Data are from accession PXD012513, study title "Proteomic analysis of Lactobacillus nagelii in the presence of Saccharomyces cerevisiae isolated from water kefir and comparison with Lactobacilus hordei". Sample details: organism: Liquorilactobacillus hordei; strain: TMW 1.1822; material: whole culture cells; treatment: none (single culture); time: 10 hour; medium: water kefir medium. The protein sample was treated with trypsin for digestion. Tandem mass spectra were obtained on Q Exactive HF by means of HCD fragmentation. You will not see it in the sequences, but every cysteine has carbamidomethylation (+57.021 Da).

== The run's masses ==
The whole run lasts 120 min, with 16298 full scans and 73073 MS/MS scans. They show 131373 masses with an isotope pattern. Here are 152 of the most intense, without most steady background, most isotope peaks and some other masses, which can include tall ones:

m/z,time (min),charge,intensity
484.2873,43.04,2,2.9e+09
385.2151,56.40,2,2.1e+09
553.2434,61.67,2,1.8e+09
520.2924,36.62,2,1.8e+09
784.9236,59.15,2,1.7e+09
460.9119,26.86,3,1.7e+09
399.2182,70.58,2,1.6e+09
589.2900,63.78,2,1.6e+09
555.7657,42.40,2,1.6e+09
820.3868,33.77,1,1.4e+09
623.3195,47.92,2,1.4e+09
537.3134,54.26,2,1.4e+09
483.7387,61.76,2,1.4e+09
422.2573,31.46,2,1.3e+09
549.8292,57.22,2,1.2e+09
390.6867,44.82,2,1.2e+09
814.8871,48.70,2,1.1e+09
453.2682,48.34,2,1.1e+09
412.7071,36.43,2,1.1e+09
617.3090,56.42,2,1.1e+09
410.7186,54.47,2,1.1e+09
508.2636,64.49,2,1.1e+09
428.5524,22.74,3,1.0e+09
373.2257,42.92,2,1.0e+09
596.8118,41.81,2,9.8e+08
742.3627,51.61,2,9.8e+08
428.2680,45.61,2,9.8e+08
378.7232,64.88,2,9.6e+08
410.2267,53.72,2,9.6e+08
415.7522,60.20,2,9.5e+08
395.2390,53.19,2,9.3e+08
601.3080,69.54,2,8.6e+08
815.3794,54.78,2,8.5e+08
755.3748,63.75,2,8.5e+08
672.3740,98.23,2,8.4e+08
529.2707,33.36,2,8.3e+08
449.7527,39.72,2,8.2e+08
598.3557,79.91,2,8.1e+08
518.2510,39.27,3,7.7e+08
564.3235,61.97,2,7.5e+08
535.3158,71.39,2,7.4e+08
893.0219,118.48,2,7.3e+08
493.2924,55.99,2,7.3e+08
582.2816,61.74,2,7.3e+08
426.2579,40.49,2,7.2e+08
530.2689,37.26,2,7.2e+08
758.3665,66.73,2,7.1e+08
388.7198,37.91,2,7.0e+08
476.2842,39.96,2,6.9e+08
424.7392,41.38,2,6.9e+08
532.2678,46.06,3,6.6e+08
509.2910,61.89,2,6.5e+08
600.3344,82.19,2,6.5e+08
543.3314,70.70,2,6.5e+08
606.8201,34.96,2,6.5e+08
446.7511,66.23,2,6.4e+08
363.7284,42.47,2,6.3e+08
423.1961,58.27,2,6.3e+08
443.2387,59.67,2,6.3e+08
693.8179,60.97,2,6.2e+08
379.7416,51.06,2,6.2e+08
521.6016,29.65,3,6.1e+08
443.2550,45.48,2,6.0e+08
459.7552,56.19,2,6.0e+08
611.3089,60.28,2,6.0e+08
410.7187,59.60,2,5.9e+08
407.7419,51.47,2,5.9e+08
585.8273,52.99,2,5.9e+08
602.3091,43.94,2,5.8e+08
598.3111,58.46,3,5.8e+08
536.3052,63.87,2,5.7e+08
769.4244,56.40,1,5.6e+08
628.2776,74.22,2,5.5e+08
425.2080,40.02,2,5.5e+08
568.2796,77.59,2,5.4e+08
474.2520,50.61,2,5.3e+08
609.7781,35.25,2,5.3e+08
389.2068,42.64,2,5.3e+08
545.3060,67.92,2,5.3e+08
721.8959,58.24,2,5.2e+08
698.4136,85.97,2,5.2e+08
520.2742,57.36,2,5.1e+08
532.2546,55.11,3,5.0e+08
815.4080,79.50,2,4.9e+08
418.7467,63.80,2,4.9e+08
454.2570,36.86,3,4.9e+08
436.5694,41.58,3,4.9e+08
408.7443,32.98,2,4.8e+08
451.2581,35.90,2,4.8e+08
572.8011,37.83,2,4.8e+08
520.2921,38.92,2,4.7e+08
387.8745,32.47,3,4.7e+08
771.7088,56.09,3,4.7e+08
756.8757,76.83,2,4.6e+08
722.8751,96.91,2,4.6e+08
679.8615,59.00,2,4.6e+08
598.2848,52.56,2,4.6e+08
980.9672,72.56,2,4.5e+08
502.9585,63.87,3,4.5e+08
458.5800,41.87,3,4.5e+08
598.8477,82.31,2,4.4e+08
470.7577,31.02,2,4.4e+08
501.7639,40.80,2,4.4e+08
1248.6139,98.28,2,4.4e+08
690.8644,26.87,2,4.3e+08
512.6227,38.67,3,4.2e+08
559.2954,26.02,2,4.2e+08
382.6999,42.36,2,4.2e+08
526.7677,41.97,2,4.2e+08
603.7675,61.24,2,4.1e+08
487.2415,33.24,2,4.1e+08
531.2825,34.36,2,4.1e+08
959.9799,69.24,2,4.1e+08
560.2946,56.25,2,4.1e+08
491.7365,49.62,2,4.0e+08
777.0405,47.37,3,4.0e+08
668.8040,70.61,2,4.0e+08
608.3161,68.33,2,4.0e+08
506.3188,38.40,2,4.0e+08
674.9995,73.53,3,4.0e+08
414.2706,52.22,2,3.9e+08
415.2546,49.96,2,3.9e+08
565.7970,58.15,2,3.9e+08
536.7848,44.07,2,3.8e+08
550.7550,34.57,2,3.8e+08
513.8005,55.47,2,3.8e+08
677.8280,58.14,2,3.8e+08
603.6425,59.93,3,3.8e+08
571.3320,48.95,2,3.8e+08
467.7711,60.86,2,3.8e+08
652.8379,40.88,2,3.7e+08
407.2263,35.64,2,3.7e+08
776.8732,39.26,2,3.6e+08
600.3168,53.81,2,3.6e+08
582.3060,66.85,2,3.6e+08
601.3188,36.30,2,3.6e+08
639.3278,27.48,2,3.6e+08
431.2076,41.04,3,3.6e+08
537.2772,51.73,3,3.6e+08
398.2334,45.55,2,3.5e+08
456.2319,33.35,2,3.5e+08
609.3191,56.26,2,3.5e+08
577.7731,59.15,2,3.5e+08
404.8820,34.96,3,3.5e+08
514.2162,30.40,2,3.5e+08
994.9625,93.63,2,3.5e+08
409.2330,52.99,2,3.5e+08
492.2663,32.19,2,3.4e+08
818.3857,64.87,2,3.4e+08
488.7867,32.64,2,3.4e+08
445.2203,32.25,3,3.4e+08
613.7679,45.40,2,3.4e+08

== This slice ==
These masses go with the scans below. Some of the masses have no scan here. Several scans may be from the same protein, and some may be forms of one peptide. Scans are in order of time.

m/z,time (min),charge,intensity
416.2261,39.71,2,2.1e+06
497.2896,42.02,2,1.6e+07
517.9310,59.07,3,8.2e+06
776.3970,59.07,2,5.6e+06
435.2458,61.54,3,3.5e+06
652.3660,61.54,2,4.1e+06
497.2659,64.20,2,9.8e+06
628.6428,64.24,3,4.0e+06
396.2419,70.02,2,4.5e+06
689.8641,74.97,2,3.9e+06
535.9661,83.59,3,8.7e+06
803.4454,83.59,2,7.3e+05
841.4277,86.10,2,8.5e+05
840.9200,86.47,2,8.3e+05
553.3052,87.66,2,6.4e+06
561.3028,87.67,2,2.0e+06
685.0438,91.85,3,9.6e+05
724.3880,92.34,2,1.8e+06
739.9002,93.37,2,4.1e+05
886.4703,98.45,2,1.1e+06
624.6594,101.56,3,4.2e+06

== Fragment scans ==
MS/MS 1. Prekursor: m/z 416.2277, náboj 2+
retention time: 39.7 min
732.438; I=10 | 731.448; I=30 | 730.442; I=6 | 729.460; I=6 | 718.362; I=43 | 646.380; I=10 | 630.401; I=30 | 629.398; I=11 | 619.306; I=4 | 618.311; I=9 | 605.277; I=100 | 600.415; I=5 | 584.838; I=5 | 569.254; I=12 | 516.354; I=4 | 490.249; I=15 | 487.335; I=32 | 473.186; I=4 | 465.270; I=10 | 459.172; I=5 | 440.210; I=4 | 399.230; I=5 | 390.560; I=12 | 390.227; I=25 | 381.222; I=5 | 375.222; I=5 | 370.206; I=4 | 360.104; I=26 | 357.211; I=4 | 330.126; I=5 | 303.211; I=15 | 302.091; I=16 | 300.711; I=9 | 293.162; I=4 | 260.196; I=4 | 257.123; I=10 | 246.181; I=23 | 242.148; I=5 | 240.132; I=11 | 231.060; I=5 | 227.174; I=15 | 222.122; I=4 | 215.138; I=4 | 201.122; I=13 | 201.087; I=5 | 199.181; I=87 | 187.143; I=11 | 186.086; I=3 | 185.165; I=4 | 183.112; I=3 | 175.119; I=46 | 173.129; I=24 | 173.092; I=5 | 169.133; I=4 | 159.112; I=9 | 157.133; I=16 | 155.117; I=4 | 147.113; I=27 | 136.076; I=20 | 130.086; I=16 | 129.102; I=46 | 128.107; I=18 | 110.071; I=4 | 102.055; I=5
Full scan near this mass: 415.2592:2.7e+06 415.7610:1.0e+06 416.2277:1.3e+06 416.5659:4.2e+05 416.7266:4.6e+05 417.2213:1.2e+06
Proposed peptide: LIDDLDK
Assignment confidence: possible
Also possible: LLDDLDK [possible]
Mass alone cannot separate the I and L versions.
From: Outer kinetochore KNL1 complex subunit SPC105 (SPC105, P53148, Saccharomyces cerevisiae) (or a close relative)
Annotation under the best match:
732.438; I=10 unknown | 731.448; I=30 unknown | 730.442; I=6 unknown | 729.460; I=6 unknown | 718.362; I=43 y6+ | 646.380; I=10 unknown | 630.401; I=30 unknown | 629.398; I=11 unknown | 619.306; I=4 unknown | 618.311; I=9 unknown | 605.277; I=100 y5+ | 600.415; I=5 unknown | 584.838; I=5 unknown | 569.254; I=12 unknown | 516.354; I=4 unknown | 490.249; I=15 y4+ | 487.335; I=32 unknown | 473.186; I=4 unknown | 465.270; I=10 unknown | 459.172; I=5 int(DDLD) | 440.210; I=4 unknown | 399.230; I=5 unknown | 390.560; I=12 unknown | 390.227; I=25 unknown | 381.222; I=5 unknown | 375.222; I=5 y3+ | 370.206; I=4 unknown | 360.104; I=26 unknown | 357.211; I=4 y3-H2O+ | 330.126; I=5 unknown | 303.211; I=15 unknown | 302.091; I=16 unknown | 300.711; I=9 unknown | 293.162; I=4 unknown | 260.196; I=4 unknown | 257.123; I=10 unknown | 246.181; I=23 unknown | 242.148; I=5 unknown | 240.132; I=11 unknown | 231.060; I=5 unknown | 227.174; I=15 b2+ | 222.122; I=4 unknown | 215.138; I=4 unknown | 201.122; I=13 unknown | 201.087; I=5 unknown | 199.181; I=87 a2+ | 187.143; I=11 unknown | 186.086; I=3 unknown | 185.165; I=4 unknown | 183.112; I=3 unknown | 175.119; I=46 unknown | 173.129; I=24 unknown | 173.092; I=5 unknown | 169.133; I=4 unknown | 159.112; I=9 unknown | 157.133; I=16 unknown | 155.117; I=4 unknown | 147.113; I=27 y1+ | 136.076; I=20 unknown | 130.086; I=16 y1-NH3+ | 129.102; I=46 y1-H2O+ | 128.107; I=18 unknown | 110.071; I=4 unknown | 102.055; I=5 unknown

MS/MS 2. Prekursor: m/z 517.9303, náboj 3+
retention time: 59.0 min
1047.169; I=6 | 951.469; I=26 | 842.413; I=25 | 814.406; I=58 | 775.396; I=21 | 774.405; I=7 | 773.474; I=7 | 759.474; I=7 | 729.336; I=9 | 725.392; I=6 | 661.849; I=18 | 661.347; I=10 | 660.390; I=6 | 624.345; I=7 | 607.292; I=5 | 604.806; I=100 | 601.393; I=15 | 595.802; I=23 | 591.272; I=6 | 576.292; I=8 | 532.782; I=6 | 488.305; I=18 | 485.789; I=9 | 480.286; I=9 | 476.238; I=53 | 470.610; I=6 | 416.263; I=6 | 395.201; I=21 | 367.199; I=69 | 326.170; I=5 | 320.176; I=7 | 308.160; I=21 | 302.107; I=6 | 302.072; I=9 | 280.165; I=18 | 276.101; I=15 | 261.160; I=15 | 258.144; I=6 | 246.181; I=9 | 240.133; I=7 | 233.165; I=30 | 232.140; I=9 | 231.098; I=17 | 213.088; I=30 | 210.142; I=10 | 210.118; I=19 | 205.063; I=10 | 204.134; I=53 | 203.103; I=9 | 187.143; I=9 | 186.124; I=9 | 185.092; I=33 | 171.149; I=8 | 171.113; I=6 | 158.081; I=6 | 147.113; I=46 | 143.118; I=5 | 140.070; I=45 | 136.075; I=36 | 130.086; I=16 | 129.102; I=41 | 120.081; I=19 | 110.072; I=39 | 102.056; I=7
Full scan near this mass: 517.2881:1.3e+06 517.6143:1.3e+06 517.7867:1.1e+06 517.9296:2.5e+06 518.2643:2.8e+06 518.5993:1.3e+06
Proposed peptide: ETLGSIHGNYIYGK
Assignment confidence: confident
From: Multidrug ABC transporter ATP-binding protein (BSQ49_01335, A0A3S6QMZ5, Liquorilactobacillus hordei)
Annotation:
1047.169; I=6 unknown | 951.469; I=26 y8+ | 842.413; I=25 unknown | 814.406; I=58 y7+ | 775.396; I=21 unknown | 774.405; I=7 unknown | 773.474; I=7 unknown | 759.474; I=7 unknown | 729.336; I=9 unknown | 725.392; I=6 unknown | 661.849; I=18 unknown | 661.347; I=10 y12++ | 660.390; I=6 unknown | 624.345; I=7 unknown | 607.292; I=5 unknown | 604.806; I=100 y11++ | 601.393; I=15 unknown | 595.802; I=23 y11-H2O++ | 591.272; I=6 unknown | 576.292; I=8 y10++ | 532.782; I=6 y9++ | 488.305; I=18 unknown | 485.789; I=9 unknown | 480.286; I=9 y4+ | 476.238; I=53 y8++ | 470.610; I=6 unknown | 416.263; I=6 unknown | 395.201; I=21 int(GSIH) | 367.199; I=69 y3+ | 326.170; I=5 b3-H2O+ | 320.176; I=7 unknown | 308.160; I=21 unknown | 302.107; I=6 unknown | 302.072; I=9 unknown | 280.165; I=18 unknown | 276.101; I=15 unknown | 261.160; I=15 unknown | 258.144; I=6 int(LGS) | 246.181; I=9 unknown | 240.133; I=7 int(LGS-H2O) | 233.165; I=30 unknown | 232.140; I=9 unknown | 231.098; I=17 b2+ | 213.088; I=30 b2-H2O+ | 210.142; I=10 unknown | 210.118; I=19 unknown | 205.063; I=10 unknown | 204.134; I=53 y2+ | 203.103; I=9 a2+ | 187.143; I=9 unknown | 186.124; I=9 y2-H2O+ | 185.092; I=33 unknown | 171.149; I=8 unknown | 171.113; I=6 int(LG) | 158.081; I=6 unknown | 147.113; I=46 y1+ | 143.118; I=5 int(LG-CO) | 140.070; I=45 unknown | 136.075; I=36 Imm-Y | 130.086; I=16 y1-NH3+ | 129.102; I=41 y1-H2O+ | 120.081; I=19 unknown | 110.072; I=39 Imm-H | 102.056; I=7 a1+

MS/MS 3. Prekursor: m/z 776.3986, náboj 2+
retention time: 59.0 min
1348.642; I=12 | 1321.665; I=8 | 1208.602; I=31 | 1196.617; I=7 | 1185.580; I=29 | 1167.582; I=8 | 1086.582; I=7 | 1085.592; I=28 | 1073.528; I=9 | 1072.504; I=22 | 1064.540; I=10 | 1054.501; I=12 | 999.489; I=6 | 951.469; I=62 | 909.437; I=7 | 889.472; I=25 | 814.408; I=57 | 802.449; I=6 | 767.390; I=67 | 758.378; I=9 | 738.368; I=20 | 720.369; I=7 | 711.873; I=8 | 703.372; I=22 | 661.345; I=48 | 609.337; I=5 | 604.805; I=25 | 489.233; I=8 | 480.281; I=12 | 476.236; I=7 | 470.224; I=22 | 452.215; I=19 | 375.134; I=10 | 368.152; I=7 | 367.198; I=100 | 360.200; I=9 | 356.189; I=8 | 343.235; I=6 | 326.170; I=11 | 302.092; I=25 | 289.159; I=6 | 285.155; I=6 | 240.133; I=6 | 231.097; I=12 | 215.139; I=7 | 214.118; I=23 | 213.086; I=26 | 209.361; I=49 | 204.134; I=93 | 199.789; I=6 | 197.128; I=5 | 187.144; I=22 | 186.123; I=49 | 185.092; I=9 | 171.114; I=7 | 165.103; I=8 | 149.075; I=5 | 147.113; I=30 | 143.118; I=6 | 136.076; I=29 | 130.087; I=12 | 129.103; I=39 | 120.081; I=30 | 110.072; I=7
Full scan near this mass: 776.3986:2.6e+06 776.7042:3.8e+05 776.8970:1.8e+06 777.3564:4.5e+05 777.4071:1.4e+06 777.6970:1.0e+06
Same neutral mass as scan 2, in a different charge state and at about the same time. The peaks in common include scan 2's y2+, y3+, y4+, y7+, y8+, y8++, y11++ and y12++.
Proposed peptide: ETLGSIHGNYIYGK
Assignment confidence: probable
From: Multidrug ABC transporter ATP-binding protein (BSQ49_01335, A0A3S6QMZ5, Liquorilactobacillus hordei)
Annotation:
1348.642; I=12 b12+ | 1321.665; I=8 y12+ | 1208.602; I=31 y11+ | 1196.617; I=7 unknown | 1185.580; I=29 b11+ | 1167.582; I=8 b11-H2O+ | 1086.582; I=7 unknown | 1085.592; I=28 unknown | 1073.528; I=9 unknown | 1072.504; I=22 b10+ | 1064.540; I=10 y9+ | 1054.501; I=12 b10-H2O+ | 999.489; I=6 unknown | 951.469; I=62 y8+ | 909.437; I=7 b9+ | 889.472; I=25 unknown | 814.408; I=57 y7+ | 802.449; I=6 unknown | 767.390; I=67 precursor-H2O++ | 758.378; I=9 unknown | 738.368; I=20 b7+ | 720.369; I=7 b7-H2O+ | 711.873; I=8 y13++ | 703.372; I=22 unknown | 661.345; I=48 y12++ | 609.337; I=5 unknown | 604.805; I=25 y11++ | 489.233; I=8 unknown | 480.281; I=12 y4+ | 476.236; I=7 y8++ | 470.224; I=22 b5-H2O+ | 452.215; I=19 unknown | 375.134; I=10 unknown | 368.152; I=7 unknown | 367.198; I=100 y3+ | 360.200; I=9 unknown | 356.189; I=8 unknown | 343.235; I=6 unknown | 326.170; I=11 b3-H2O+ | 302.092; I=25 unknown | 289.159; I=6 unknown | 285.155; I=6 unknown | 240.133; I=6 unknown | 231.097; I=12 b2+ | 215.139; I=7 int(TL) | 214.118; I=23 unknown | 213.086; I=26 b2-H2O+ | 209.361; I=49 unknown | 204.134; I=93 y2+ | 199.789; I=6 unknown | 197.128; I=5 int(TL-H2O) | 187.144; I=22 int(TL-CO) | 186.123; I=49 y2-H2O+ | 185.092; I=9 unknown | 171.114; I=7 int(LG) | 165.103; I=8 unknown | 149.075; I=5 unknown | 147.113; I=30 y1+ | 143.118; I=6 int(LG-CO) | 136.076; I=29 Imm-Y | 130.087; I=12 y1-NH3+ | 129.103; I=39 y1-H2O+ | 120.081; I=30 unknown | 110.072; I=7 Imm-H

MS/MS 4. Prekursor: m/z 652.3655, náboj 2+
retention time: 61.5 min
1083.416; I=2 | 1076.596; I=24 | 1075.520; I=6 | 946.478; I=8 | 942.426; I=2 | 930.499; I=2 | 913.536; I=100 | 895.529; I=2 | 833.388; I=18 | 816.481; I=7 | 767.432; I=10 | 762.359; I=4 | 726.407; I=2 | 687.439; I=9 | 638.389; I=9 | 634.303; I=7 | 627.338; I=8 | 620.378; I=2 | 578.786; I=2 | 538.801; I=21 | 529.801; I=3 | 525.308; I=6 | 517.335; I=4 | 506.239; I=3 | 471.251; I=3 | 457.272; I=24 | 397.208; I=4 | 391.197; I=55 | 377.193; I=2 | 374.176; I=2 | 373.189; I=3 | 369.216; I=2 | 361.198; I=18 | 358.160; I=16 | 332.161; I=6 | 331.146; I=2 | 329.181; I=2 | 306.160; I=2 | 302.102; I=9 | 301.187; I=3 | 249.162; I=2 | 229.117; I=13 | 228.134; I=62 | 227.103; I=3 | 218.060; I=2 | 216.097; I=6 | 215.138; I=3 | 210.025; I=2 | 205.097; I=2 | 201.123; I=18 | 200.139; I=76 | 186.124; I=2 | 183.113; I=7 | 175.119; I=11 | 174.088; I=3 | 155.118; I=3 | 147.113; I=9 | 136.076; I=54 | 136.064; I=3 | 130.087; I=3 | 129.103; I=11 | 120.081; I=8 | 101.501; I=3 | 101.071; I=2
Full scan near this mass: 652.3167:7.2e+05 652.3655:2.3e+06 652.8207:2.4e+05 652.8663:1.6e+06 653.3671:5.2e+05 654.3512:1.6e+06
Proposed peptide: NLYPEGIKIEK
Assignment confidence: confident
From: Multidrug ABC transporter ATP-binding protein (BSQ49_01335, A0A3S6QMZ5, Liquorilactobacillus hordei)
Annotation:
1083.416; I=2 unknown | 1076.596; I=24 y9+ | 1075.520; I=6 unknown | 946.478; I=8 unknown | 942.426; I=2 unknown | 930.499; I=2 unknown | 913.536; I=100 y8+ | 895.529; I=2 y8-H2O+ | 833.388; I=18 unknown | 816.481; I=7 y7+ | 767.432; I=10 unknown | 762.359; I=4 unknown | 726.407; I=2 unknown | 687.439; I=9 y6+ | 638.389; I=9 int(PEGIKI) | 634.303; I=7 unknown | 627.338; I=8 unknown | 620.378; I=2 unknown | 578.786; I=2 unknown | 538.801; I=21 y9++ | 529.801; I=3 y9-H2O++ | 525.308; I=6 unknown | 517.335; I=4 y4+ | 506.239; I=3 unknown | 471.251; I=3 unknown | 457.272; I=24 y8++ | 397.208; I=4 int(PEGI) | 391.197; I=55 b3+ | 377.193; I=2 unknown | 374.176; I=2 unknown | 373.189; I=3 b3-H2O+ | 369.216; I=2 unknown | 361.198; I=18 unknown | 358.160; I=16 unknown | 332.161; I=6 unknown | 331.146; I=2 unknown | 329.181; I=2 unknown | 306.160; I=2 unknown | 302.102; I=9 unknown | 301.187; I=3 unknown | 249.162; I=2 unknown | 229.117; I=13 unknown | 228.134; I=62 b2+ | 227.103; I=3 int(PE) | 218.060; I=2 unknown | 216.097; I=6 unknown | 215.138; I=3 unknown | 210.025; I=2 unknown | 205.097; I=2 unknown | 201.123; I=18 unknown | 200.139; I=76 a2+ | 186.124; I=2 unknown | 183.113; I=7 unknown | 175.119; I=11 unknown | 174.088; I=3 unknown | 155.118; I=3 unknown | 147.113; I=9 y1+ | 136.076; I=54 Imm-Y | 136.064; I=3 unknown | 130.087; I=3 y1-NH3+ | 129.103; I=11 y1-H2O+ | 120.081; I=8 unknown | 101.501; I=3 unknown | 101.071; I=2 unknown
Probable co-eluting peptide: DIEIAQQAEMR [z=2] - y1+ at 175.119, b2+ at 229.117, y2+ at 306.160, b3+ at 358.160, y4+ at 506.239, y6+ at 762.359, y7+ at 833.388, y8+ at 946.478, y9+ at 1075.520

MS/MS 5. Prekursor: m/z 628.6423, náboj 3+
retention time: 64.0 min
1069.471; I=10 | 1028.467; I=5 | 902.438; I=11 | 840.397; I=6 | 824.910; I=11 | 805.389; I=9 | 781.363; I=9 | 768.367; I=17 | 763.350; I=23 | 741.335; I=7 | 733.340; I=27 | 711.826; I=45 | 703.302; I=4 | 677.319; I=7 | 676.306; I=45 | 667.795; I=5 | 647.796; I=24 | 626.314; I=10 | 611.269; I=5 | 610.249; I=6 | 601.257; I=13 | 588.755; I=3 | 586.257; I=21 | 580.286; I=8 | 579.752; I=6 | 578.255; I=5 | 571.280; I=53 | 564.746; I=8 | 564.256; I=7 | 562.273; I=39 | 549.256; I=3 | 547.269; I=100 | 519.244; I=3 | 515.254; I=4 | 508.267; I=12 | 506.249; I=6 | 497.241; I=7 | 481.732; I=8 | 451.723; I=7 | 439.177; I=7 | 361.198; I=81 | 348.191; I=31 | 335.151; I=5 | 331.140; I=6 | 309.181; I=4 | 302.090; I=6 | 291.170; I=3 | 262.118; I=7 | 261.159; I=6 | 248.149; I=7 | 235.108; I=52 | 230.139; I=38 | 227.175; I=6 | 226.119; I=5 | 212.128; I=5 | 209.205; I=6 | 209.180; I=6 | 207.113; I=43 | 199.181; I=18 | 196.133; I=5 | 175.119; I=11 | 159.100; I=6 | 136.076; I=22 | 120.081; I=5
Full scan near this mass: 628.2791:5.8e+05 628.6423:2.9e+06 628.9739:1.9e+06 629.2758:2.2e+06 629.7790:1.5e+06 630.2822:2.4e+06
Proposed peptide: AYLIAGPQNDVDKYCR as its M+1 isotope
Assignment confidence: confident
From: Multidrug ABC transporter ATP-binding protein (BSQ49_01335, A0A3S6QMZ5, Liquorilactobacillus hordei)
Annotation:
1069.471; I=10 y8+ | 1028.467; I=5 unknown | 902.438; I=11 unknown | 840.397; I=6 y6+ | 824.910; I=11 y14++ | 805.389; I=9 unknown | 781.363; I=9 unknown | 768.367; I=17 y13++ | 763.350; I=23 unknown | 741.335; I=7 y5+ | 733.340; I=27 unknown | 711.826; I=45 y12++ | 703.302; I=4 unknown | 677.319; I=7 unknown | 676.306; I=45 y11++ | 667.795; I=5 y11-NH3++ | 647.796; I=24 y10++ | 626.314; I=10 y4+ | 611.269; I=5 unknown | 610.249; I=6 unknown | 601.257; I=13 unknown | 588.755; I=3 unknown | 586.257; I=21 unknown | 580.286; I=8 unknown | 579.752; I=6 unknown | 578.255; I=5 unknown | 571.280; I=53 unknown | 564.746; I=8 unknown | 564.256; I=7 unknown | 562.273; I=39 unknown | 549.256; I=3 unknown | 547.269; I=100 unknown | 519.244; I=3 unknown | 515.254; I=4 unknown | 508.267; I=12 unknown | 506.249; I=6 unknown | 497.241; I=7 unknown | 481.732; I=8 unknown | 451.723; I=7 unknown | 439.177; I=7 unknown | 361.198; I=81 unknown | 348.191; I=31 b3+ | 335.151; I=5 y2+ | 331.140; I=6 unknown | 309.181; I=4 unknown | 302.090; I=6 unknown | 291.170; I=3 unknown | 262.118; I=7 unknown | 261.159; I=6 unknown | 248.149; I=7 unknown | 235.108; I=52 b2+ | 230.139; I=38 unknown | 227.175; I=6 unknown | 226.119; I=5 int(AGP) | 212.128; I=5 unknown | 209.205; I=6 unknown | 209.180; I=6 unknown | 207.113; I=43 a2+ | 199.181; I=18 unknown | 196.133; I=5 unknown | 175.119; I=11 y1+ | 159.100; I=6 unknown | 136.076; I=22 Imm-Y | 120.081; I=5 unknown

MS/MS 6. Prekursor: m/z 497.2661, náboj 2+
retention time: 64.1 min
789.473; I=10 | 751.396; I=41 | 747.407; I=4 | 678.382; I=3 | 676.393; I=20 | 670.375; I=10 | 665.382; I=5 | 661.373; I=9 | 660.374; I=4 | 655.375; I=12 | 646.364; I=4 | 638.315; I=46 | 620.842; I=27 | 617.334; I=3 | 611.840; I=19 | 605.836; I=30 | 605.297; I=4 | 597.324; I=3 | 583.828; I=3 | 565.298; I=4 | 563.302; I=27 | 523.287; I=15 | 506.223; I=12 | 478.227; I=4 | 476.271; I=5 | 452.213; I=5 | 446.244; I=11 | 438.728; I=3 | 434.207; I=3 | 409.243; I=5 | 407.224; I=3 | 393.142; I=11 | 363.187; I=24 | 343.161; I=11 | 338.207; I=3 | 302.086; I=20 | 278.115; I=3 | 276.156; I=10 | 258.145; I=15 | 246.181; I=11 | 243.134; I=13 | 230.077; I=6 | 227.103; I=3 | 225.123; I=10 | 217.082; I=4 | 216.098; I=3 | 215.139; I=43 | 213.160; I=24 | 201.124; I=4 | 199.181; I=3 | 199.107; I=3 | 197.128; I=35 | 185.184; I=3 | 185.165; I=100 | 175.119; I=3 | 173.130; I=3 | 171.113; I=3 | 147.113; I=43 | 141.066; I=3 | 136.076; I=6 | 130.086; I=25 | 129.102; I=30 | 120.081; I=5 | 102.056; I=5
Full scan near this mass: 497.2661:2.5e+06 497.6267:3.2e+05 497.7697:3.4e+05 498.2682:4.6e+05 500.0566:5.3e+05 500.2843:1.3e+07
Proposed peptide: ELLDNYVK
Assignment confidence: confident
From: Multidrug ABC transporter ATP-binding protein (BSQ49_01335, A0A3S6QMZ5, Liquorilactobacillus hordei)
Annotation:
789.473; I=10 unknown | 751.396; I=41 y6+ | 747.407; I=4 unknown | 678.382; I=3 unknown | 676.393; I=20 unknown | 670.375; I=10 unknown | 665.382; I=5 unknown | 661.373; I=9 unknown | 660.374; I=4 unknown | 655.375; I=12 unknown | 646.364; I=4 unknown | 638.315; I=46 y5+ | 620.842; I=27 unknown | 617.334; I=3 unknown | 611.840; I=19 unknown | 605.836; I=30 unknown | 605.297; I=4 unknown | 597.324; I=3 unknown | 583.828; I=3 unknown | 565.298; I=4 unknown | 563.302; I=27 unknown | 523.287; I=15 y4+ | 506.223; I=12 int(LDNY) | 478.227; I=4 unknown | 476.271; I=5 unknown | 452.213; I=5 unknown | 446.244; I=11 unknown | 438.728; I=3 unknown | 434.207; I=3 unknown | 409.243; I=5 y3+ | 407.224; I=3 unknown | 393.142; I=11 int(DNY) | 363.187; I=24 unknown | 343.161; I=11 int(LDN) | 338.207; I=3 b3-H2O+ | 302.086; I=20 unknown | 278.115; I=3 unknown | 276.156; I=10 unknown | 258.145; I=15 unknown | 246.181; I=11 y2+ | 243.134; I=13 b2+ | 230.077; I=6 unknown | 227.103; I=3 unknown | 225.123; I=10 b2-H2O+ | 217.082; I=4 unknown | 216.098; I=3 unknown | 215.139; I=43 a2+ | 213.160; I=24 unknown | 201.124; I=4 unknown | 199.181; I=3 unknown | 199.107; I=3 unknown | 197.128; I=35 unknown | 185.184; I=3 unknown | 185.165; I=100 unknown | 175.119; I=3 unknown | 173.130; I=3 unknown | 171.113; I=3 unknown | 147.113; I=43 y1+ | 141.066; I=3 unknown | 136.076; I=6 Imm-Y | 130.086; I=25 y1-NH3+ | 129.102; I=30 y1-H2O+ | 120.081; I=5 unknown | 102.056; I=5 a1+

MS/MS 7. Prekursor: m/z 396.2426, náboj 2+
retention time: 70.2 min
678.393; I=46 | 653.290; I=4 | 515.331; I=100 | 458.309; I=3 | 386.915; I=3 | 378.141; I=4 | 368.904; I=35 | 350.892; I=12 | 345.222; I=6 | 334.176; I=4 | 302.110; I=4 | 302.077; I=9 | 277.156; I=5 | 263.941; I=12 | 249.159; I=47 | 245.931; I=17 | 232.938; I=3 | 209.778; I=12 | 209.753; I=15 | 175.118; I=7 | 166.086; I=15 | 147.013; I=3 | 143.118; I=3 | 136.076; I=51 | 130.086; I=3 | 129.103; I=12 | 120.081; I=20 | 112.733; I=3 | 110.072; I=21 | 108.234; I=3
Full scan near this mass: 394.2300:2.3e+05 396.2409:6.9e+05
Proposed peptide: IYGLLGR
Assignment confidence: confident
From: Multidrug ABC transporter ATP-binding protein (BSQ49_01335, A0A3S6QMZ5, Liquorilactobacillus hordei)
Annotation:
678.393; I=46 y6+ | 653.290; I=4 unknown | 515.331; I=100 y5+ | 458.309; I=3 y4+ | 386.915; I=3 unknown | 378.141; I=4 unknown | 368.904; I=35 unknown | 350.892; I=12 unknown | 345.222; I=6 y3+ | 334.176; I=4 b3+ | 302.110; I=4 unknown | 302.077; I=9 unknown | 277.156; I=5 b2+ | 263.941; I=12 unknown | 249.159; I=47 a2+ | 245.931; I=17 unknown | 232.938; I=3 unknown | 209.778; I=12 unknown | 209.753; I=15 unknown | 175.118; I=7 y1+ | 166.086; I=15 unknown | 147.013; I=3 unknown | 143.118; I=3 unknown | 136.076; I=51 Imm-Y | 130.086; I=3 unknown | 129.103; I=12 unknown | 120.081; I=20 unknown | 112.733; I=3 unknown | 110.072; I=21 unknown | 108.234; I=3 unknown

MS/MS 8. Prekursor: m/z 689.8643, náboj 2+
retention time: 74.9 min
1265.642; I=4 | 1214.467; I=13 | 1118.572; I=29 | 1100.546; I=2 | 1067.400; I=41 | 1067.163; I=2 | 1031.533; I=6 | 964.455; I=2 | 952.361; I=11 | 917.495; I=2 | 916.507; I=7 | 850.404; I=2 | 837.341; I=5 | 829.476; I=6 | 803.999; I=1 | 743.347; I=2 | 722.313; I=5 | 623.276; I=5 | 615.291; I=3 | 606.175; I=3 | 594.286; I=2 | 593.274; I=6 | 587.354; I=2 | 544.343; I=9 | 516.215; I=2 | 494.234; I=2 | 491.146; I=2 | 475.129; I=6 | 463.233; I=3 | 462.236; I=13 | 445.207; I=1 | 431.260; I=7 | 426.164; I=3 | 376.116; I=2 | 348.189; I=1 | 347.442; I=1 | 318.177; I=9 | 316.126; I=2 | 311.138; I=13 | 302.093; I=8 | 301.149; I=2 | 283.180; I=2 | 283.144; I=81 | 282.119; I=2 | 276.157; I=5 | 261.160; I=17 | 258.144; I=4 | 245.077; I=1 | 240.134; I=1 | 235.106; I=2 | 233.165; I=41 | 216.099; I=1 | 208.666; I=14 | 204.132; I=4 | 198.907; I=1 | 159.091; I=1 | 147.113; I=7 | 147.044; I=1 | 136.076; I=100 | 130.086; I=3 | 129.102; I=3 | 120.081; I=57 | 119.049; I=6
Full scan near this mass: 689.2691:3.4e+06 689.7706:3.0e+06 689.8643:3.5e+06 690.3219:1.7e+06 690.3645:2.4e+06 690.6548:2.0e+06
Proposed peptide: IFSDSGEVLLNGK
Assignment confidence: confident
From: Multidrug ABC transporter ATP-binding protein (BSQ49_01335, A0A3S6QMZ5, Liquorilactobacillus hordei)
Annotation:
1265.642; I=4 y12+ | 1214.467; I=13 unknown | 1118.572; I=29 y11+ | 1100.546; I=2 y11-H2O+ | 1067.400; I=41 unknown | 1067.163; I=2 unknown | 1031.533; I=6 y10+ | 964.455; I=2 unknown | 952.361; I=11 unknown | 917.495; I=2 unknown | 916.507; I=7 y9+ | 850.404; I=2 unknown | 837.341; I=5 unknown | 829.476; I=6 y8+ | 803.999; I=1 unknown | 743.347; I=2 unknown | 722.313; I=5 unknown | 623.276; I=5 unknown | 615.291; I=3 unknown | 606.175; I=3 unknown | 594.286; I=2 unknown | 593.274; I=6 unknown | 587.354; I=2 unknown | 544.343; I=9 y5+ | 516.215; I=2 unknown | 494.234; I=2 unknown | 491.146; I=2 unknown | 475.129; I=6 unknown | 463.233; I=3 unknown | 462.236; I=13 unknown | 445.207; I=1 b4-H2O+ | 431.260; I=7 y4+ | 426.164; I=3 unknown | 376.116; I=2 unknown | 348.189; I=1 b3+ | 347.442; I=1 unknown | 318.177; I=9 y3+ | 316.126; I=2 unknown | 311.138; I=13 unknown | 302.093; I=8 unknown | 301.149; I=2 y3-NH3+ | 283.180; I=2 unknown | 283.144; I=81 unknown | 282.119; I=2 unknown | 276.157; I=5 unknown | 261.160; I=17 b2+ | 258.144; I=4 unknown | 245.077; I=1 unknown | 240.134; I=1 unknown | 235.106; I=2 unknown | 233.165; I=41 a2+ | 216.099; I=1 unknown | 208.666; I=14 unknown | 204.132; I=4 y2+ | 198.907; I=1 unknown | 159.091; I=1 unknown | 147.113; I=7 y1+ | 147.044; I=1 unknown | 136.076; I=100 unknown | 130.086; I=3 y1-NH3+ | 129.102; I=3 y1-H2O+ | 120.081; I=57 Imm-F | 119.049; I=6 unknown
Probable co-eluting peptide: YFDDDEMWEK [z=2] - y2+ at 276.157, b2+ at 311.138, b3+ at 426.164, y3+ at 462.236, y4+ at 593.274, y5+ at 722.313, y6+ at 837.341, y8+ at 1067.400, y9+ at 1214.467

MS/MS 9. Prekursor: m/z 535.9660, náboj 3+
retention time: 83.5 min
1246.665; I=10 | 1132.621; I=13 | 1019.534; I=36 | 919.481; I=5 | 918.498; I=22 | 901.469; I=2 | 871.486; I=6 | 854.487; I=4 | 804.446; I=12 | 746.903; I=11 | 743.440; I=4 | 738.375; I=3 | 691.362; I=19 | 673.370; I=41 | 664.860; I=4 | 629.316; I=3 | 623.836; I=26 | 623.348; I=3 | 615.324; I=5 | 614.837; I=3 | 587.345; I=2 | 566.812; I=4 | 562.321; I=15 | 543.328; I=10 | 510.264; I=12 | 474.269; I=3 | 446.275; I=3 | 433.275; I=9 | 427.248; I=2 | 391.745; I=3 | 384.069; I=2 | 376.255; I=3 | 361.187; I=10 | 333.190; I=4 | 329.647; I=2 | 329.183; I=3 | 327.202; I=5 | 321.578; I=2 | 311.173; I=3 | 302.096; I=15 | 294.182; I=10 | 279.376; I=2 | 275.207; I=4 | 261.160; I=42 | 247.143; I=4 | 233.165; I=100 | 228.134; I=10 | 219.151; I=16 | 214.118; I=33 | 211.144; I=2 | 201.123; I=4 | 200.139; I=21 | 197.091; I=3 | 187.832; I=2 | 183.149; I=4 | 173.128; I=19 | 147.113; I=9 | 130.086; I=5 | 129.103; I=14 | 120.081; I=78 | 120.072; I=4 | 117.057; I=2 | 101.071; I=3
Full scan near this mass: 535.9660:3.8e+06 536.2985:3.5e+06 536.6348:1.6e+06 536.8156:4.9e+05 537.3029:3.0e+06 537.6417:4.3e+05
Proposed peptide: LFVNLTNLEEGTKK
Assignment confidence: confident
From: Multidrug ABC transporter ATP-binding protein (BSQ49_01335, A0A3S6QMZ5, Liquorilactobacillus hordei)
Annotation:
1246.665; I=10 y11+ | 1132.621; I=13 y10+ | 1019.534; I=36 y9+ | 919.481; I=5 unknown | 918.498; I=22 y8+ | 901.469; I=2 y8-NH3+ | 871.486; I=6 unknown | 854.487; I=4 unknown | 804.446; I=12 y7+ | 746.903; I=11 y13++ | 743.440; I=4 unknown | 738.375; I=3 unknown | 691.362; I=19 y6+ | 673.370; I=41 y12++ | 664.860; I=4 y12-NH3++ | 629.316; I=3 unknown | 623.836; I=26 y11++ | 623.348; I=3 unknown | 615.324; I=5 y11-NH3++ | 614.837; I=3 y11-H2O++ | 587.345; I=2 unknown | 566.812; I=4 y10++ | 562.321; I=15 y5+ | 543.328; I=10 unknown | 510.264; I=12 unknown | 474.269; I=3 b4+ | 446.275; I=3 a4+ | 433.275; I=9 y4+ | 427.248; I=2 unknown | 391.745; I=3 unknown | 384.069; I=2 unknown | 376.255; I=3 y3+ | 361.187; I=10 int(FVN) | 333.190; I=4 unknown | 329.647; I=2 unknown | 329.183; I=3 int(NLT) | 327.202; I=5 int(VNL) | 321.578; I=2 unknown | 311.173; I=3 int(NLT-H2O) | 302.096; I=15 unknown | 294.182; I=10 unknown | 279.376; I=2 unknown | 275.207; I=4 y2+ | 261.160; I=42 b2+ | 247.143; I=4 int(FV) | 233.165; I=100 a2+ | 228.134; I=10 int(NL) | 219.151; I=16 int(FV-CO) | 214.118; I=33 int(VN) | 211.144; I=2 unknown | 201.123; I=4 unknown | 200.139; I=21 int(NL-CO) | 197.091; I=3 unknown | 187.832; I=2 unknown | 183.149; I=4 unknown | 173.128; I=19 unknown | 147.113; I=9 y1+ | 130.086; I=5 y1-NH3+ | 129.103; I=14 y1-H2O+ | 120.081; I=78 Imm-F | 120.072; I=4 unknown | 117.057; I=2 unknown | 101.071; I=3 unknown

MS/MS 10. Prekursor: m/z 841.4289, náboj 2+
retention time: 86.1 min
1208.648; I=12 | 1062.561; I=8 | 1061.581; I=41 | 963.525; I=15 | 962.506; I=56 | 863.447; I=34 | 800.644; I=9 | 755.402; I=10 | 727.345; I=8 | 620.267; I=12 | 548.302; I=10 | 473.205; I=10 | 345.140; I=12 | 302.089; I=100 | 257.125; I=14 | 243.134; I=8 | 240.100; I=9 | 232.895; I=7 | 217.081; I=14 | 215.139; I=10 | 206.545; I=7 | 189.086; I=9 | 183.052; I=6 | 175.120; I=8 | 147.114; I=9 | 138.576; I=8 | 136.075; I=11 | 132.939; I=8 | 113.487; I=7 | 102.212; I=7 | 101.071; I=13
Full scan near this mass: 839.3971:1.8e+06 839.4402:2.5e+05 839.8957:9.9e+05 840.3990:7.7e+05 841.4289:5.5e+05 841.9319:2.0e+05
Proposed peptide: SEQQFVVSDISNSLK as its M+1 isotope
Assignment confidence: confident
From: isochorismate synthase (BSQ49_00435, A0A3S6QLP7, Liquorilactobacillus hordei)
Annotation:
1208.648; I=12 y11+ | 1062.561; I=8 unknown | 1061.581; I=41 y10+ | 963.525; I=15 unknown | 962.506; I=56 y9+ | 863.447; I=34 y8+ | 800.644; I=9 unknown | 755.402; I=10 unknown | 727.345; I=8 unknown | 620.267; I=12 b5+ | 548.302; I=10 y5+ | 473.205; I=10 b4+ | 345.140; I=12 b3+ | 302.089; I=100 unknown | 257.125; I=14 int(QQ) | 243.134; I=8 unknown | 240.100; I=9 unknown | 232.895; I=7 unknown | 217.081; I=14 b2+ | 215.139; I=10 unknown | 206.545; I=7 unknown | 189.086; I=9 a2+ | 183.052; I=6 unknown | 175.120; I=8 unknown | 147.114; I=9 y1+ | 138.576; I=8 unknown | 136.075; I=11 unknown | 132.939; I=8 unknown | 113.487; I=7 unknown | 102.212; I=7 unknown | 101.071; I=13 Imm-Q

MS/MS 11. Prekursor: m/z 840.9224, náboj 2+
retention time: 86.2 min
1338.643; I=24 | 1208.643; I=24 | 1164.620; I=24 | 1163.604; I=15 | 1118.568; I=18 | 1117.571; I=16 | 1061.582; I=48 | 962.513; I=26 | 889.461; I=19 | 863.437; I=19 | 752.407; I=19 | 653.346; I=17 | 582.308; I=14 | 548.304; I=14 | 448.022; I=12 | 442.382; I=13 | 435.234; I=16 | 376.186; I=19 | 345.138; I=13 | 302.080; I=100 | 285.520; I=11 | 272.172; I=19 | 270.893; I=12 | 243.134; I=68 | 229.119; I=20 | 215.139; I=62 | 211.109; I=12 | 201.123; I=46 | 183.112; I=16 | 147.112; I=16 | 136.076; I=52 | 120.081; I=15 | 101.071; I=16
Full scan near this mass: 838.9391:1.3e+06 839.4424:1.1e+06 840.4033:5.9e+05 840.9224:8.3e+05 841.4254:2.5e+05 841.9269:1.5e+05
Proposed peptide: SEQQFVVSDISNSLK
Assignment confidence: confident
From: isochorismate synthase (BSQ49_00435, A0A3S6QLP7, Liquorilactobacillus hordei)
Annotation:
1338.643; I=24 unknown | 1208.643; I=24 y11+ | 1164.620; I=24 unknown | 1163.604; I=15 unknown | 1118.568; I=18 unknown | 1117.571; I=16 unknown | 1061.582; I=48 y10+ | 962.513; I=26 y9+ | 889.461; I=19 unknown | 863.437; I=19 y8+ | 752.407; I=19 unknown | 653.346; I=17 unknown | 582.308; I=14 unknown | 548.304; I=14 y5+ | 448.022; I=12 unknown | 442.382; I=13 unknown | 435.234; I=16 unknown | 376.186; I=19 unknown | 345.138; I=13 b3+ | 302.080; I=100 unknown | 285.520; I=11 unknown | 272.172; I=19 unknown | 270.893; I=12 unknown | 243.134; I=68 unknown | 229.119; I=20 unknown | 215.139; I=62 unknown | 211.109; I=12 unknown | 201.123; I=46 unknown | 183.112; I=16 unknown | 147.112; I=16 y1+ | 136.076; I=52 unknown | 120.081; I=15 Imm-F | 101.071; I=16 Imm-Q

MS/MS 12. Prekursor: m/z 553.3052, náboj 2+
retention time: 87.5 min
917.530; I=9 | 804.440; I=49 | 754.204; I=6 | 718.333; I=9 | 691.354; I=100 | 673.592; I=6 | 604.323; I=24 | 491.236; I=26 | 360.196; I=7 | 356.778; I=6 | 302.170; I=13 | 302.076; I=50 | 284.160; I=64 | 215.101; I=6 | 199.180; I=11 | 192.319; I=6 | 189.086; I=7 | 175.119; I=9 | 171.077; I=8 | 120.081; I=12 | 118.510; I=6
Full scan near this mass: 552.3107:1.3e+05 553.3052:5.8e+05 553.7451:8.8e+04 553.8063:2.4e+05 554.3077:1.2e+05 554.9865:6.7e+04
Proposed peptide: STLLSIMANR
Assignment confidence: confident
From: Multidrug ABC transporter ATP-binding protein (BSQ49_01335, A0A3S6QMZ5, Liquorilactobacillus hordei)
Annotation:
917.530; I=9 y8+ | 804.440; I=49 y7+ | 754.204; I=6 unknown | 718.333; I=9 unknown | 691.354; I=100 y6+ | 673.592; I=6 unknown | 604.323; I=24 y5+ | 491.236; I=26 y4+ | 360.196; I=7 y3+ | 356.778; I=6 unknown | 302.170; I=13 b3+ | 302.076; I=50 unknown | 284.160; I=64 b3-H2O+ | 215.101; I=6 unknown | 199.180; I=11 unknown | 192.319; I=6 unknown | 189.086; I=7 b2+ | 175.119; I=9 y1+ | 171.077; I=8 b2-H2O+ | 120.081; I=12 unknown | 118.510; I=6 unknown

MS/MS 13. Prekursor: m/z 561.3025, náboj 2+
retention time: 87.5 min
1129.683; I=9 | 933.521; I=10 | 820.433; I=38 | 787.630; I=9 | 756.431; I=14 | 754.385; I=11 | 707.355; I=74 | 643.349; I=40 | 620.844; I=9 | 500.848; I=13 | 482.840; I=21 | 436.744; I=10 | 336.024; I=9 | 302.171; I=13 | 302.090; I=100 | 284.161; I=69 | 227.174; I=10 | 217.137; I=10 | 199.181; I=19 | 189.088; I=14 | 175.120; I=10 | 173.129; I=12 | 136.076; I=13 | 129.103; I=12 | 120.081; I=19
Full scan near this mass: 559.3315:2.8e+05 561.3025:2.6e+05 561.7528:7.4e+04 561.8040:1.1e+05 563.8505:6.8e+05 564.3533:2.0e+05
Compared with scan 12, this peptide measures about 15.99 Da heavier. Recurring here: that scan's b2+, b3+ and y1+. Shifted by that mass: that scan's y6+ to 707.355, y7+ to 820.433, y8+ to 933.521.
Proposed peptide: STLLSIM(+15.99)ANR
Assignment confidence: probable
From: Multidrug ABC transporter ATP-binding protein (BSQ49_01335, A0A3S6QMZ5, Liquorilactobacillus hordei)
Annotation:
1129.683; I=9 unknown | 933.521; I=10 y8+ | 820.433; I=38 y7+ | 787.630; I=9 unknown | 756.431; I=14 unknown | 754.385; I=11 unknown | 707.355; I=74 y6+ | 643.349; I=40 y6-CH4SO+ | 620.844; I=9 unknown | 500.848; I=13 unknown | 482.840; I=21 unknown | 436.744; I=10 unknown | 336.024; I=9 unknown | 302.171; I=13 b3+ | 302.090; I=100 unknown | 284.161; I=69 b3-H2O+ | 227.174; I=10 unknown | 217.137; I=10 unknown | 199.181; I=19 unknown | 189.088; I=14 b2+ | 175.120; I=10 y1+ | 173.129; I=12 unknown | 136.076; I=13 unknown | 129.103; I=12 unknown | 120.081; I=19 unknown

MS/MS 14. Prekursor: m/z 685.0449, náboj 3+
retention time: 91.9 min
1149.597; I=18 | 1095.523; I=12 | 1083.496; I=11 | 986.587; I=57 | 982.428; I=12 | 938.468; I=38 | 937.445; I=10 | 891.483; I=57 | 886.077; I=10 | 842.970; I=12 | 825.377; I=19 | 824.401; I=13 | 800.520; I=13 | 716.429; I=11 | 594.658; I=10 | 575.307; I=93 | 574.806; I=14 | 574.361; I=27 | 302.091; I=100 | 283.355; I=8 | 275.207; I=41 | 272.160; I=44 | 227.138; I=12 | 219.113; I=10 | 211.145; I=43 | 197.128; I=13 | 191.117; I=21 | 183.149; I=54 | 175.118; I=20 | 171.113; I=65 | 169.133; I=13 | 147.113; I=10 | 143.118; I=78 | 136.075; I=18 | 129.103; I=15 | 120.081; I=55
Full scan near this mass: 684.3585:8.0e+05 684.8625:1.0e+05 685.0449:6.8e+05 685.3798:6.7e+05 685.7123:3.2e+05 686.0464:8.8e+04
Proposed peptide: GITPVEDNQLGEILLADKK
Assignment confidence: probable
From: isochorismate synthase (BSQ49_00435, A0A3S6QLP7, Liquorilactobacillus hordei)
Annotation:
1149.597; I=18 unknown | 1095.523; I=12 unknown | 1083.496; I=11 unknown | 986.587; I=57 y9+ | 982.428; I=12 unknown | 938.468; I=38 unknown | 937.445; I=10 unknown | 891.483; I=57 y16++ | 886.077; I=10 unknown | 842.970; I=12 y15++ | 825.377; I=19 unknown | 824.401; I=13 unknown | 800.520; I=13 y7+ | 716.429; I=11 unknown | 594.658; I=10 y16+++ | 575.307; I=93 unknown | 574.806; I=14 unknown | 574.361; I=27 y5+ | 302.091; I=100 unknown | 283.355; I=8 unknown | 275.207; I=41 y2+ | 272.160; I=44 b3+ | 227.138; I=12 unknown | 219.113; I=10 unknown | 211.145; I=43 unknown | 197.128; I=13 unknown | 191.117; I=21 unknown | 183.149; I=54 unknown | 175.118; I=20 unknown | 171.113; I=65 b2+ | 169.133; I=13 unknown | 147.113; I=10 y1+ | 143.118; I=78 a2+ | 136.075; I=18 unknown | 129.103; I=15 y1-H2O+ | 120.081; I=55 unknown

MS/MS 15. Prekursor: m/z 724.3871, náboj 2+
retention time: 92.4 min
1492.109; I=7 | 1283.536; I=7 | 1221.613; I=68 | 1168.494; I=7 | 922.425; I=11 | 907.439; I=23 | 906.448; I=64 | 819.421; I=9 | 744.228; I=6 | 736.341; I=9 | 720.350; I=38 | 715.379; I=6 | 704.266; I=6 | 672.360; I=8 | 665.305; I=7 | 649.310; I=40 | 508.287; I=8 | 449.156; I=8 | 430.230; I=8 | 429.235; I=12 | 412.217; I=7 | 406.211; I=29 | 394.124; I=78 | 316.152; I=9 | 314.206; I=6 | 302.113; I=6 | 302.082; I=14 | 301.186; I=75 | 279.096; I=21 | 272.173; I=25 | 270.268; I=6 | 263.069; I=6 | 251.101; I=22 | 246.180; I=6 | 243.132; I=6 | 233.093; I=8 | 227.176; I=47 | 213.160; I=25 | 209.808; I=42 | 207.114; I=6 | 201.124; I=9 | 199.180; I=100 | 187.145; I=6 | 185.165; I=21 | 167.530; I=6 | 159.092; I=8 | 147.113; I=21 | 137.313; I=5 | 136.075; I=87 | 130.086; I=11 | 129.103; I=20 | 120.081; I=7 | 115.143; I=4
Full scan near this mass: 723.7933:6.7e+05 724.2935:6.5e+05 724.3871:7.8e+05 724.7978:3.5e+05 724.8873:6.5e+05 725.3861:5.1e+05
Proposed peptide: ILSDISFELEPGK
Assignment confidence: confident
From: Multidrug ABC transporter ATP-binding protein (BSQ49_01335, A0A3S6QMZ5, Liquorilactobacillus hordei)
Annotation:
1492.109; I=7 unknown | 1283.536; I=7 unknown | 1221.613; I=68 y11+ | 1168.494; I=7 unknown | 922.425; I=11 unknown | 907.439; I=23 unknown | 906.448; I=64 y8+ | 819.421; I=9 y7+ | 744.228; I=6 unknown | 736.341; I=9 unknown | 720.350; I=38 unknown | 715.379; I=6 precursor-H2O++ | 704.266; I=6 unknown | 672.360; I=8 y6+ | 665.305; I=7 unknown | 649.310; I=40 unknown | 508.287; I=8 unknown | 449.156; I=8 unknown | 430.230; I=8 y4+ | 429.235; I=12 b4+ | 412.217; I=7 y4-H2O+ | 406.211; I=29 unknown | 394.124; I=78 unknown | 316.152; I=9 int(LSD) | 314.206; I=6 b3+ | 302.113; I=6 unknown | 302.082; I=14 unknown | 301.186; I=75 y3+ | 279.096; I=21 unknown | 272.173; I=25 unknown | 270.268; I=6 unknown | 263.069; I=6 unknown | 251.101; I=22 unknown | 246.180; I=6 unknown | 243.132; I=6 int(EL) | 233.093; I=8 unknown | 227.176; I=47 b2+ | 213.160; I=25 unknown | 209.808; I=42 unknown | 207.114; I=6 unknown | 201.124; I=9 int(LS) | 199.180; I=100 a2+ | 187.145; I=6 unknown | 185.165; I=21 unknown | 167.530; I=6 unknown | 159.092; I=8 unknown | 147.113; I=21 y1+ | 137.313; I=5 unknown | 136.075; I=87 unknown | 130.086; I=11 y1-NH3+ | 129.103; I=20 y1-H2O+ | 120.081; I=7 Imm-F | 115.143; I=4 unknown

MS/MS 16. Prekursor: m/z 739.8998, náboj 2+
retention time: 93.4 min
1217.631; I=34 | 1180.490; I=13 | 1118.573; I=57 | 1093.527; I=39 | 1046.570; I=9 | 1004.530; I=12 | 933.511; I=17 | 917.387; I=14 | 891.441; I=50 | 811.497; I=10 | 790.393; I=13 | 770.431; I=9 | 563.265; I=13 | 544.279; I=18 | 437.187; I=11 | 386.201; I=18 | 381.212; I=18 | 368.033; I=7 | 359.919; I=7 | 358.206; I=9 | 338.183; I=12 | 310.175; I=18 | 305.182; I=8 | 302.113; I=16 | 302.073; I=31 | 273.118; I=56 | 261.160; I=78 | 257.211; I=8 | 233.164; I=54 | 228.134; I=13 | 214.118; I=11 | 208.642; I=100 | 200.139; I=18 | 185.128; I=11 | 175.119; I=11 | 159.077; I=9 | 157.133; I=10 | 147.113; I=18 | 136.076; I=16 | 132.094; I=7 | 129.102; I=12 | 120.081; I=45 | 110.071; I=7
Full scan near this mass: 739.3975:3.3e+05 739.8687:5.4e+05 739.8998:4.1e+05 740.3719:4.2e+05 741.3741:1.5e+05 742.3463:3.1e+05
Proposed peptide: LFVNLTNLEEGTK as its M+1 isotope
Assignment confidence: confident
From: Multidrug ABC transporter ATP-binding protein (BSQ49_01335, A0A3S6QMZ5, Liquorilactobacillus hordei)
Annotation:
1217.631; I=34 y11+ | 1180.490; I=13 unknown | 1118.573; I=57 y10+ | 1093.527; I=39 unknown | 1046.570; I=9 unknown | 1004.530; I=12 y9+ | 933.511; I=17 unknown | 917.387; I=14 unknown | 891.441; I=50 y8+ | 811.497; I=10 unknown | 790.393; I=13 y7+ | 770.431; I=9 unknown | 563.265; I=13 y5+ | 544.279; I=18 unknown | 437.187; I=11 unknown | 386.201; I=18 unknown | 381.212; I=18 unknown | 368.033; I=7 unknown | 359.919; I=7 unknown | 358.206; I=9 unknown | 338.183; I=12 unknown | 310.175; I=18 unknown | 305.182; I=8 y3+ | 302.113; I=16 unknown | 302.073; I=31 unknown | 273.118; I=56 unknown | 261.160; I=78 b2+ | 257.211; I=8 unknown | 233.164; I=54 a2+ | 228.134; I=13 int(NL) | 214.118; I=11 int(VN) | 208.642; I=100 unknown | 200.139; I=18 int(NL-CO) | 185.128; I=11 unknown | 175.119; I=11 unknown | 159.077; I=9 int(GT) | 157.133; I=10 unknown | 147.113; I=18 y1+ | 136.076; I=16 unknown | 132.094; I=7 unknown | 129.102; I=12 y1-H2O+ | 120.081; I=45 Imm-F | 110.071; I=7 unknown

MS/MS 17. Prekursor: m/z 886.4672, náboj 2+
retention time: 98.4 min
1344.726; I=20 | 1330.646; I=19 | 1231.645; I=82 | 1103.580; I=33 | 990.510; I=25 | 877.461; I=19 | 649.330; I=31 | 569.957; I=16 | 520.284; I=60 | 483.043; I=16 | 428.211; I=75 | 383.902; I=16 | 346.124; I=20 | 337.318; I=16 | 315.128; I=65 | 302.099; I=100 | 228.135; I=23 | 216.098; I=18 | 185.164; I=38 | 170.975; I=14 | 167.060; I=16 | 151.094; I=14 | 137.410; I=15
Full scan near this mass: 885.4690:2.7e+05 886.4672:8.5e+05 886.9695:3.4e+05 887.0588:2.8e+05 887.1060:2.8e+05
Proposed peptide: QDALIQINNIEPFTR
Assignment confidence: confident
From: isochorismate synthase (BSQ49_00435, A0A3S6QLP7, Liquorilactobacillus hordei)
Annotation:
1344.726; I=20 y11+ | 1330.646; I=19 unknown | 1231.645; I=82 y10+ | 1103.580; I=33 y9+ | 990.510; I=25 y8+ | 877.461; I=19 precursor-H2O++ | 649.330; I=31 y5+ | 569.957; I=16 unknown | 520.284; I=60 y4+ | 483.043; I=16 unknown | 428.211; I=75 b4+ | 383.902; I=16 unknown | 346.124; I=20 unknown | 337.318; I=16 unknown | 315.128; I=65 b3+ | 302.099; I=100 unknown | 228.135; I=23 int(IN) | 216.098; I=18 a2+ | 185.164; I=38 unknown | 170.975; I=14 unknown | 167.060; I=16 unknown | 151.094; I=14 unknown | 137.410; I=15 unknown

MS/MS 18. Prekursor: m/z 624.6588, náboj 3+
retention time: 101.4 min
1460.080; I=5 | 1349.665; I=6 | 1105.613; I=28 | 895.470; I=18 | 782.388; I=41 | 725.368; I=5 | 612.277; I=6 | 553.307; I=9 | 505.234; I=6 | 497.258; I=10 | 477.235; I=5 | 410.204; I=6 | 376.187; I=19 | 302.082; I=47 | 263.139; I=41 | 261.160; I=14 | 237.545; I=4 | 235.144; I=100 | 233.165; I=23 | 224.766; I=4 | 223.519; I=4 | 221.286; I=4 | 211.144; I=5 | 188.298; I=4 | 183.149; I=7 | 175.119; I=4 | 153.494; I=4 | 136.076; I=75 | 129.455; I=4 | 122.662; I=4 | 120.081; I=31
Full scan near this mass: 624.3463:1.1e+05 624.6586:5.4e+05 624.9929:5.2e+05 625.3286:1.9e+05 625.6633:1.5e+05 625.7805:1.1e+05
Proposed peptide: YVFLDEPILGLDANHR
Assignment confidence: confident
From: Multidrug ABC transporter ATP-binding protein (BSQ49_01335, A0A3S6QMZ5, Liquorilactobacillus hordei)
Annotation:
1460.080; I=5 unknown | 1349.665; I=6 y12+ | 1105.613; I=28 y10+ | 895.470; I=18 y8+ | 782.388; I=41 y7+ | 725.368; I=5 y6+ | 612.277; I=6 y5+ | 553.307; I=9 y10++ | 505.234; I=6 unknown | 497.258; I=10 y4+ | 477.235; I=5 unknown | 410.204; I=6 b3+ | 376.187; I=19 int(FLD) | 302.082; I=47 unknown | 263.139; I=41 b2+ | 261.160; I=14 int(FL) | 237.545; I=4 unknown | 235.144; I=100 a2+ | 233.165; I=23 int(FL-CO) | 224.766; I=4 unknown | 223.519; I=4 unknown | 221.286; I=4 unknown | 211.144; I=5 int(PI) | 188.298; I=4 unknown | 183.149; I=7 int(PI-CO) | 175.119; I=4 y1+ | 153.494; I=4 unknown | 136.076; I=75 Imm-Y | 129.455; I=4 unknown | 122.662; I=4 unknown | 120.081; I=31 Imm-F

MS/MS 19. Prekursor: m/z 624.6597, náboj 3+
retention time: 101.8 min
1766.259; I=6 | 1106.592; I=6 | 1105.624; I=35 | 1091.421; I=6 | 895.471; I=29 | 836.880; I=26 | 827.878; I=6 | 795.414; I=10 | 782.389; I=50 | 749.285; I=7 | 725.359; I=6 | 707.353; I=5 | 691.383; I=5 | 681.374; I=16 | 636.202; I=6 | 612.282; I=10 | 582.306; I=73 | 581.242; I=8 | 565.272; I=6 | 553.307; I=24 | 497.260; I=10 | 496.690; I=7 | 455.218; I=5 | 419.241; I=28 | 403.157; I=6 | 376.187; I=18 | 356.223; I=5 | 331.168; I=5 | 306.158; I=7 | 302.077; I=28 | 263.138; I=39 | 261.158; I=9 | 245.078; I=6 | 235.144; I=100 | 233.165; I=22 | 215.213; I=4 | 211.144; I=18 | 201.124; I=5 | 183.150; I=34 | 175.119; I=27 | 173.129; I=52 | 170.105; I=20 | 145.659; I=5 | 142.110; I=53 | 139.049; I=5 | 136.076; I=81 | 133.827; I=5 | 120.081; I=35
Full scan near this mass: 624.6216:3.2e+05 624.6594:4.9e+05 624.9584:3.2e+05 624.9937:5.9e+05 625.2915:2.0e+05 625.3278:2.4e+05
The same precursor as scan 18 and at about the same time. Shared peaks include scan 18's b2+, y1+, y4+, y5+, y6+, y7+, y8+ and y10++.
Proposed peptide: YVFLDEPILGLDANHR
Assignment confidence: confident
From: Multidrug ABC transporter ATP-binding protein (BSQ49_01335, A0A3S6QMZ5, Liquorilactobacillus hordei)
Annotation:
1766.259; I=6 unknown | 1106.592; I=6 unknown | 1105.624; I=35 unknown | 1091.421; I=6 unknown | 895.471; I=29 y8+ | 836.880; I=26 unknown | 827.878; I=6 unknown | 795.414; I=10 unknown | 782.389; I=50 y7+ | 749.285; I=7 unknown | 725.359; I=6 y6+ | 707.353; I=5 y6-H2O+ | 691.383; I=5 unknown | 681.374; I=16 unknown | 636.202; I=6 unknown | 612.282; I=10 y5+ | 582.306; I=73 unknown | 581.242; I=8 unknown | 565.272; I=6 unknown | 553.307; I=24 y10++ | 497.260; I=10 y4+ | 496.690; I=7 unknown | 455.218; I=5 unknown | 419.241; I=28 unknown | 403.157; I=6 unknown | 376.187; I=18 int(FLD) | 356.223; I=5 unknown | 331.168; I=5 unknown | 306.158; I=7 unknown | 302.077; I=28 unknown | 263.138; I=39 b2+ | 261.158; I=9 int(FL) | 245.078; I=6 int(DE) | 235.144; I=100 a2+ | 233.165; I=22 int(FL-CO) | 215.213; I=4 unknown | 211.144; I=18 int(PI) | 201.124; I=5 unknown | 183.150; I=34 int(PI-CO) | 175.119; I=27 y1+ | 173.129; I=52 unknown | 170.105; I=20 unknown | 145.659; I=5 unknown | 142.110; I=53 unknown | 139.049; I=5 unknown | 136.076; I=81 Imm-Y | 133.827; I=5 unknown | 120.081; I=35 Imm-F

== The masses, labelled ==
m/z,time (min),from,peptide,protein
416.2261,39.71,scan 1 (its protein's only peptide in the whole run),LIDDLDK (I or L uncertain),SPC105 (or a close relative) (rests on one peptide)
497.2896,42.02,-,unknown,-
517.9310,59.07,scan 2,ETLGSIHGNYIYGK,Multidrug ABC transporter ATP-binding protein (A0A3S6QMZ5)
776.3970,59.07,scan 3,ETLGSIHGNYIYGK,Multidrug ABC transporter ATP-binding protein (A0A3S6QMZ5)
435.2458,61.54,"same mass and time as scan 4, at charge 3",NLYPEGIKIEK,Multidrug ABC transporter ATP-binding protein (A0A3S6QMZ5)
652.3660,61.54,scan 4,NLYPEGIKIEK,Multidrug ABC transporter ATP-binding protein (A0A3S6QMZ5)
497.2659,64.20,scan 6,ELLDNYVK,Multidrug ABC transporter ATP-binding protein (A0A3S6QMZ5)
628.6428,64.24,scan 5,AYLIAGPQNDVDKYCR as its M+1 isotope,Multidrug ABC transporter ATP-binding protein (A0A3S6QMZ5)
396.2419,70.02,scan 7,IYGLLGR,Multidrug ABC transporter ATP-binding protein (A0A3S6QMZ5)
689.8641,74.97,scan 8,IFSDSGEVLLNGK,Multidrug ABC transporter ATP-binding protein (A0A3S6QMZ5)
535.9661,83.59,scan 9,LFVNLTNLEEGTKK,Multidrug ABC transporter ATP-binding protein (A0A3S6QMZ5)
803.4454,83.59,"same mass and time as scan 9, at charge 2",LFVNLTNLEEGTKK,Multidrug ABC transporter ATP-binding protein (A0A3S6QMZ5)
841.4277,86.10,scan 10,SEQQFVVSDISNSLK as its M+1 isotope,isochorismate synthase (A0A3S6QLP7)
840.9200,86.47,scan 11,SEQQFVVSDISNSLK,isochorismate synthase (A0A3S6QLP7)
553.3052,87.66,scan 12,STLLSIMANR,Multidrug ABC transporter ATP-binding protein (A0A3S6QMZ5)
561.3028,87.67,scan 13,STLLSIM(+15.99)ANR,Multidrug ABC transporter ATP-binding protein (A0A3S6QMZ5)
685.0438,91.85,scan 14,GITPVEDNQLGEILLADKK,isochorismate synthase (A0A3S6QLP7)
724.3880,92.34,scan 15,ILSDISFELEPGK,Multidrug ABC transporter ATP-binding protein (A0A3S6QMZ5)
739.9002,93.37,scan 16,LFVNLTNLEEGTK as its M+1 isotope,Multidrug ABC transporter ATP-binding protein (A0A3S6QMZ5)
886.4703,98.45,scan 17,QDALIQINNIEPFTR,isochorismate synthase (A0A3S6QLP7)
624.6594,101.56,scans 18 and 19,YVFLDEPILGLDANHR,Multidrug ABC transporter ATP-binding protein (A0A3S6QMZ5)

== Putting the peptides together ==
- Scans 2, 3, 4, 5, 6, 7, 8, 9, 12, 13, 15, 16, 18 and 19: 11 peptides of Multidrug ABC transporter ATP-binding protein (BSQ49_01335, A0A3S6QMZ5, Liquorilactobacillus hordei). These scans cover residues 17-36, 42-64, 83-93, 148-163, 169-176, 219-234, 242-255 and 276-289 of its 289 residues.
- Scans 10, 11, 14 and 17: 3 peptides of isochorismate synthase (BSQ49_00435, A0A3S6QLP7, Liquorilactobacillus hordei). These scans cover residues 260-278, 281-295 and 349-363 of its 432 residues.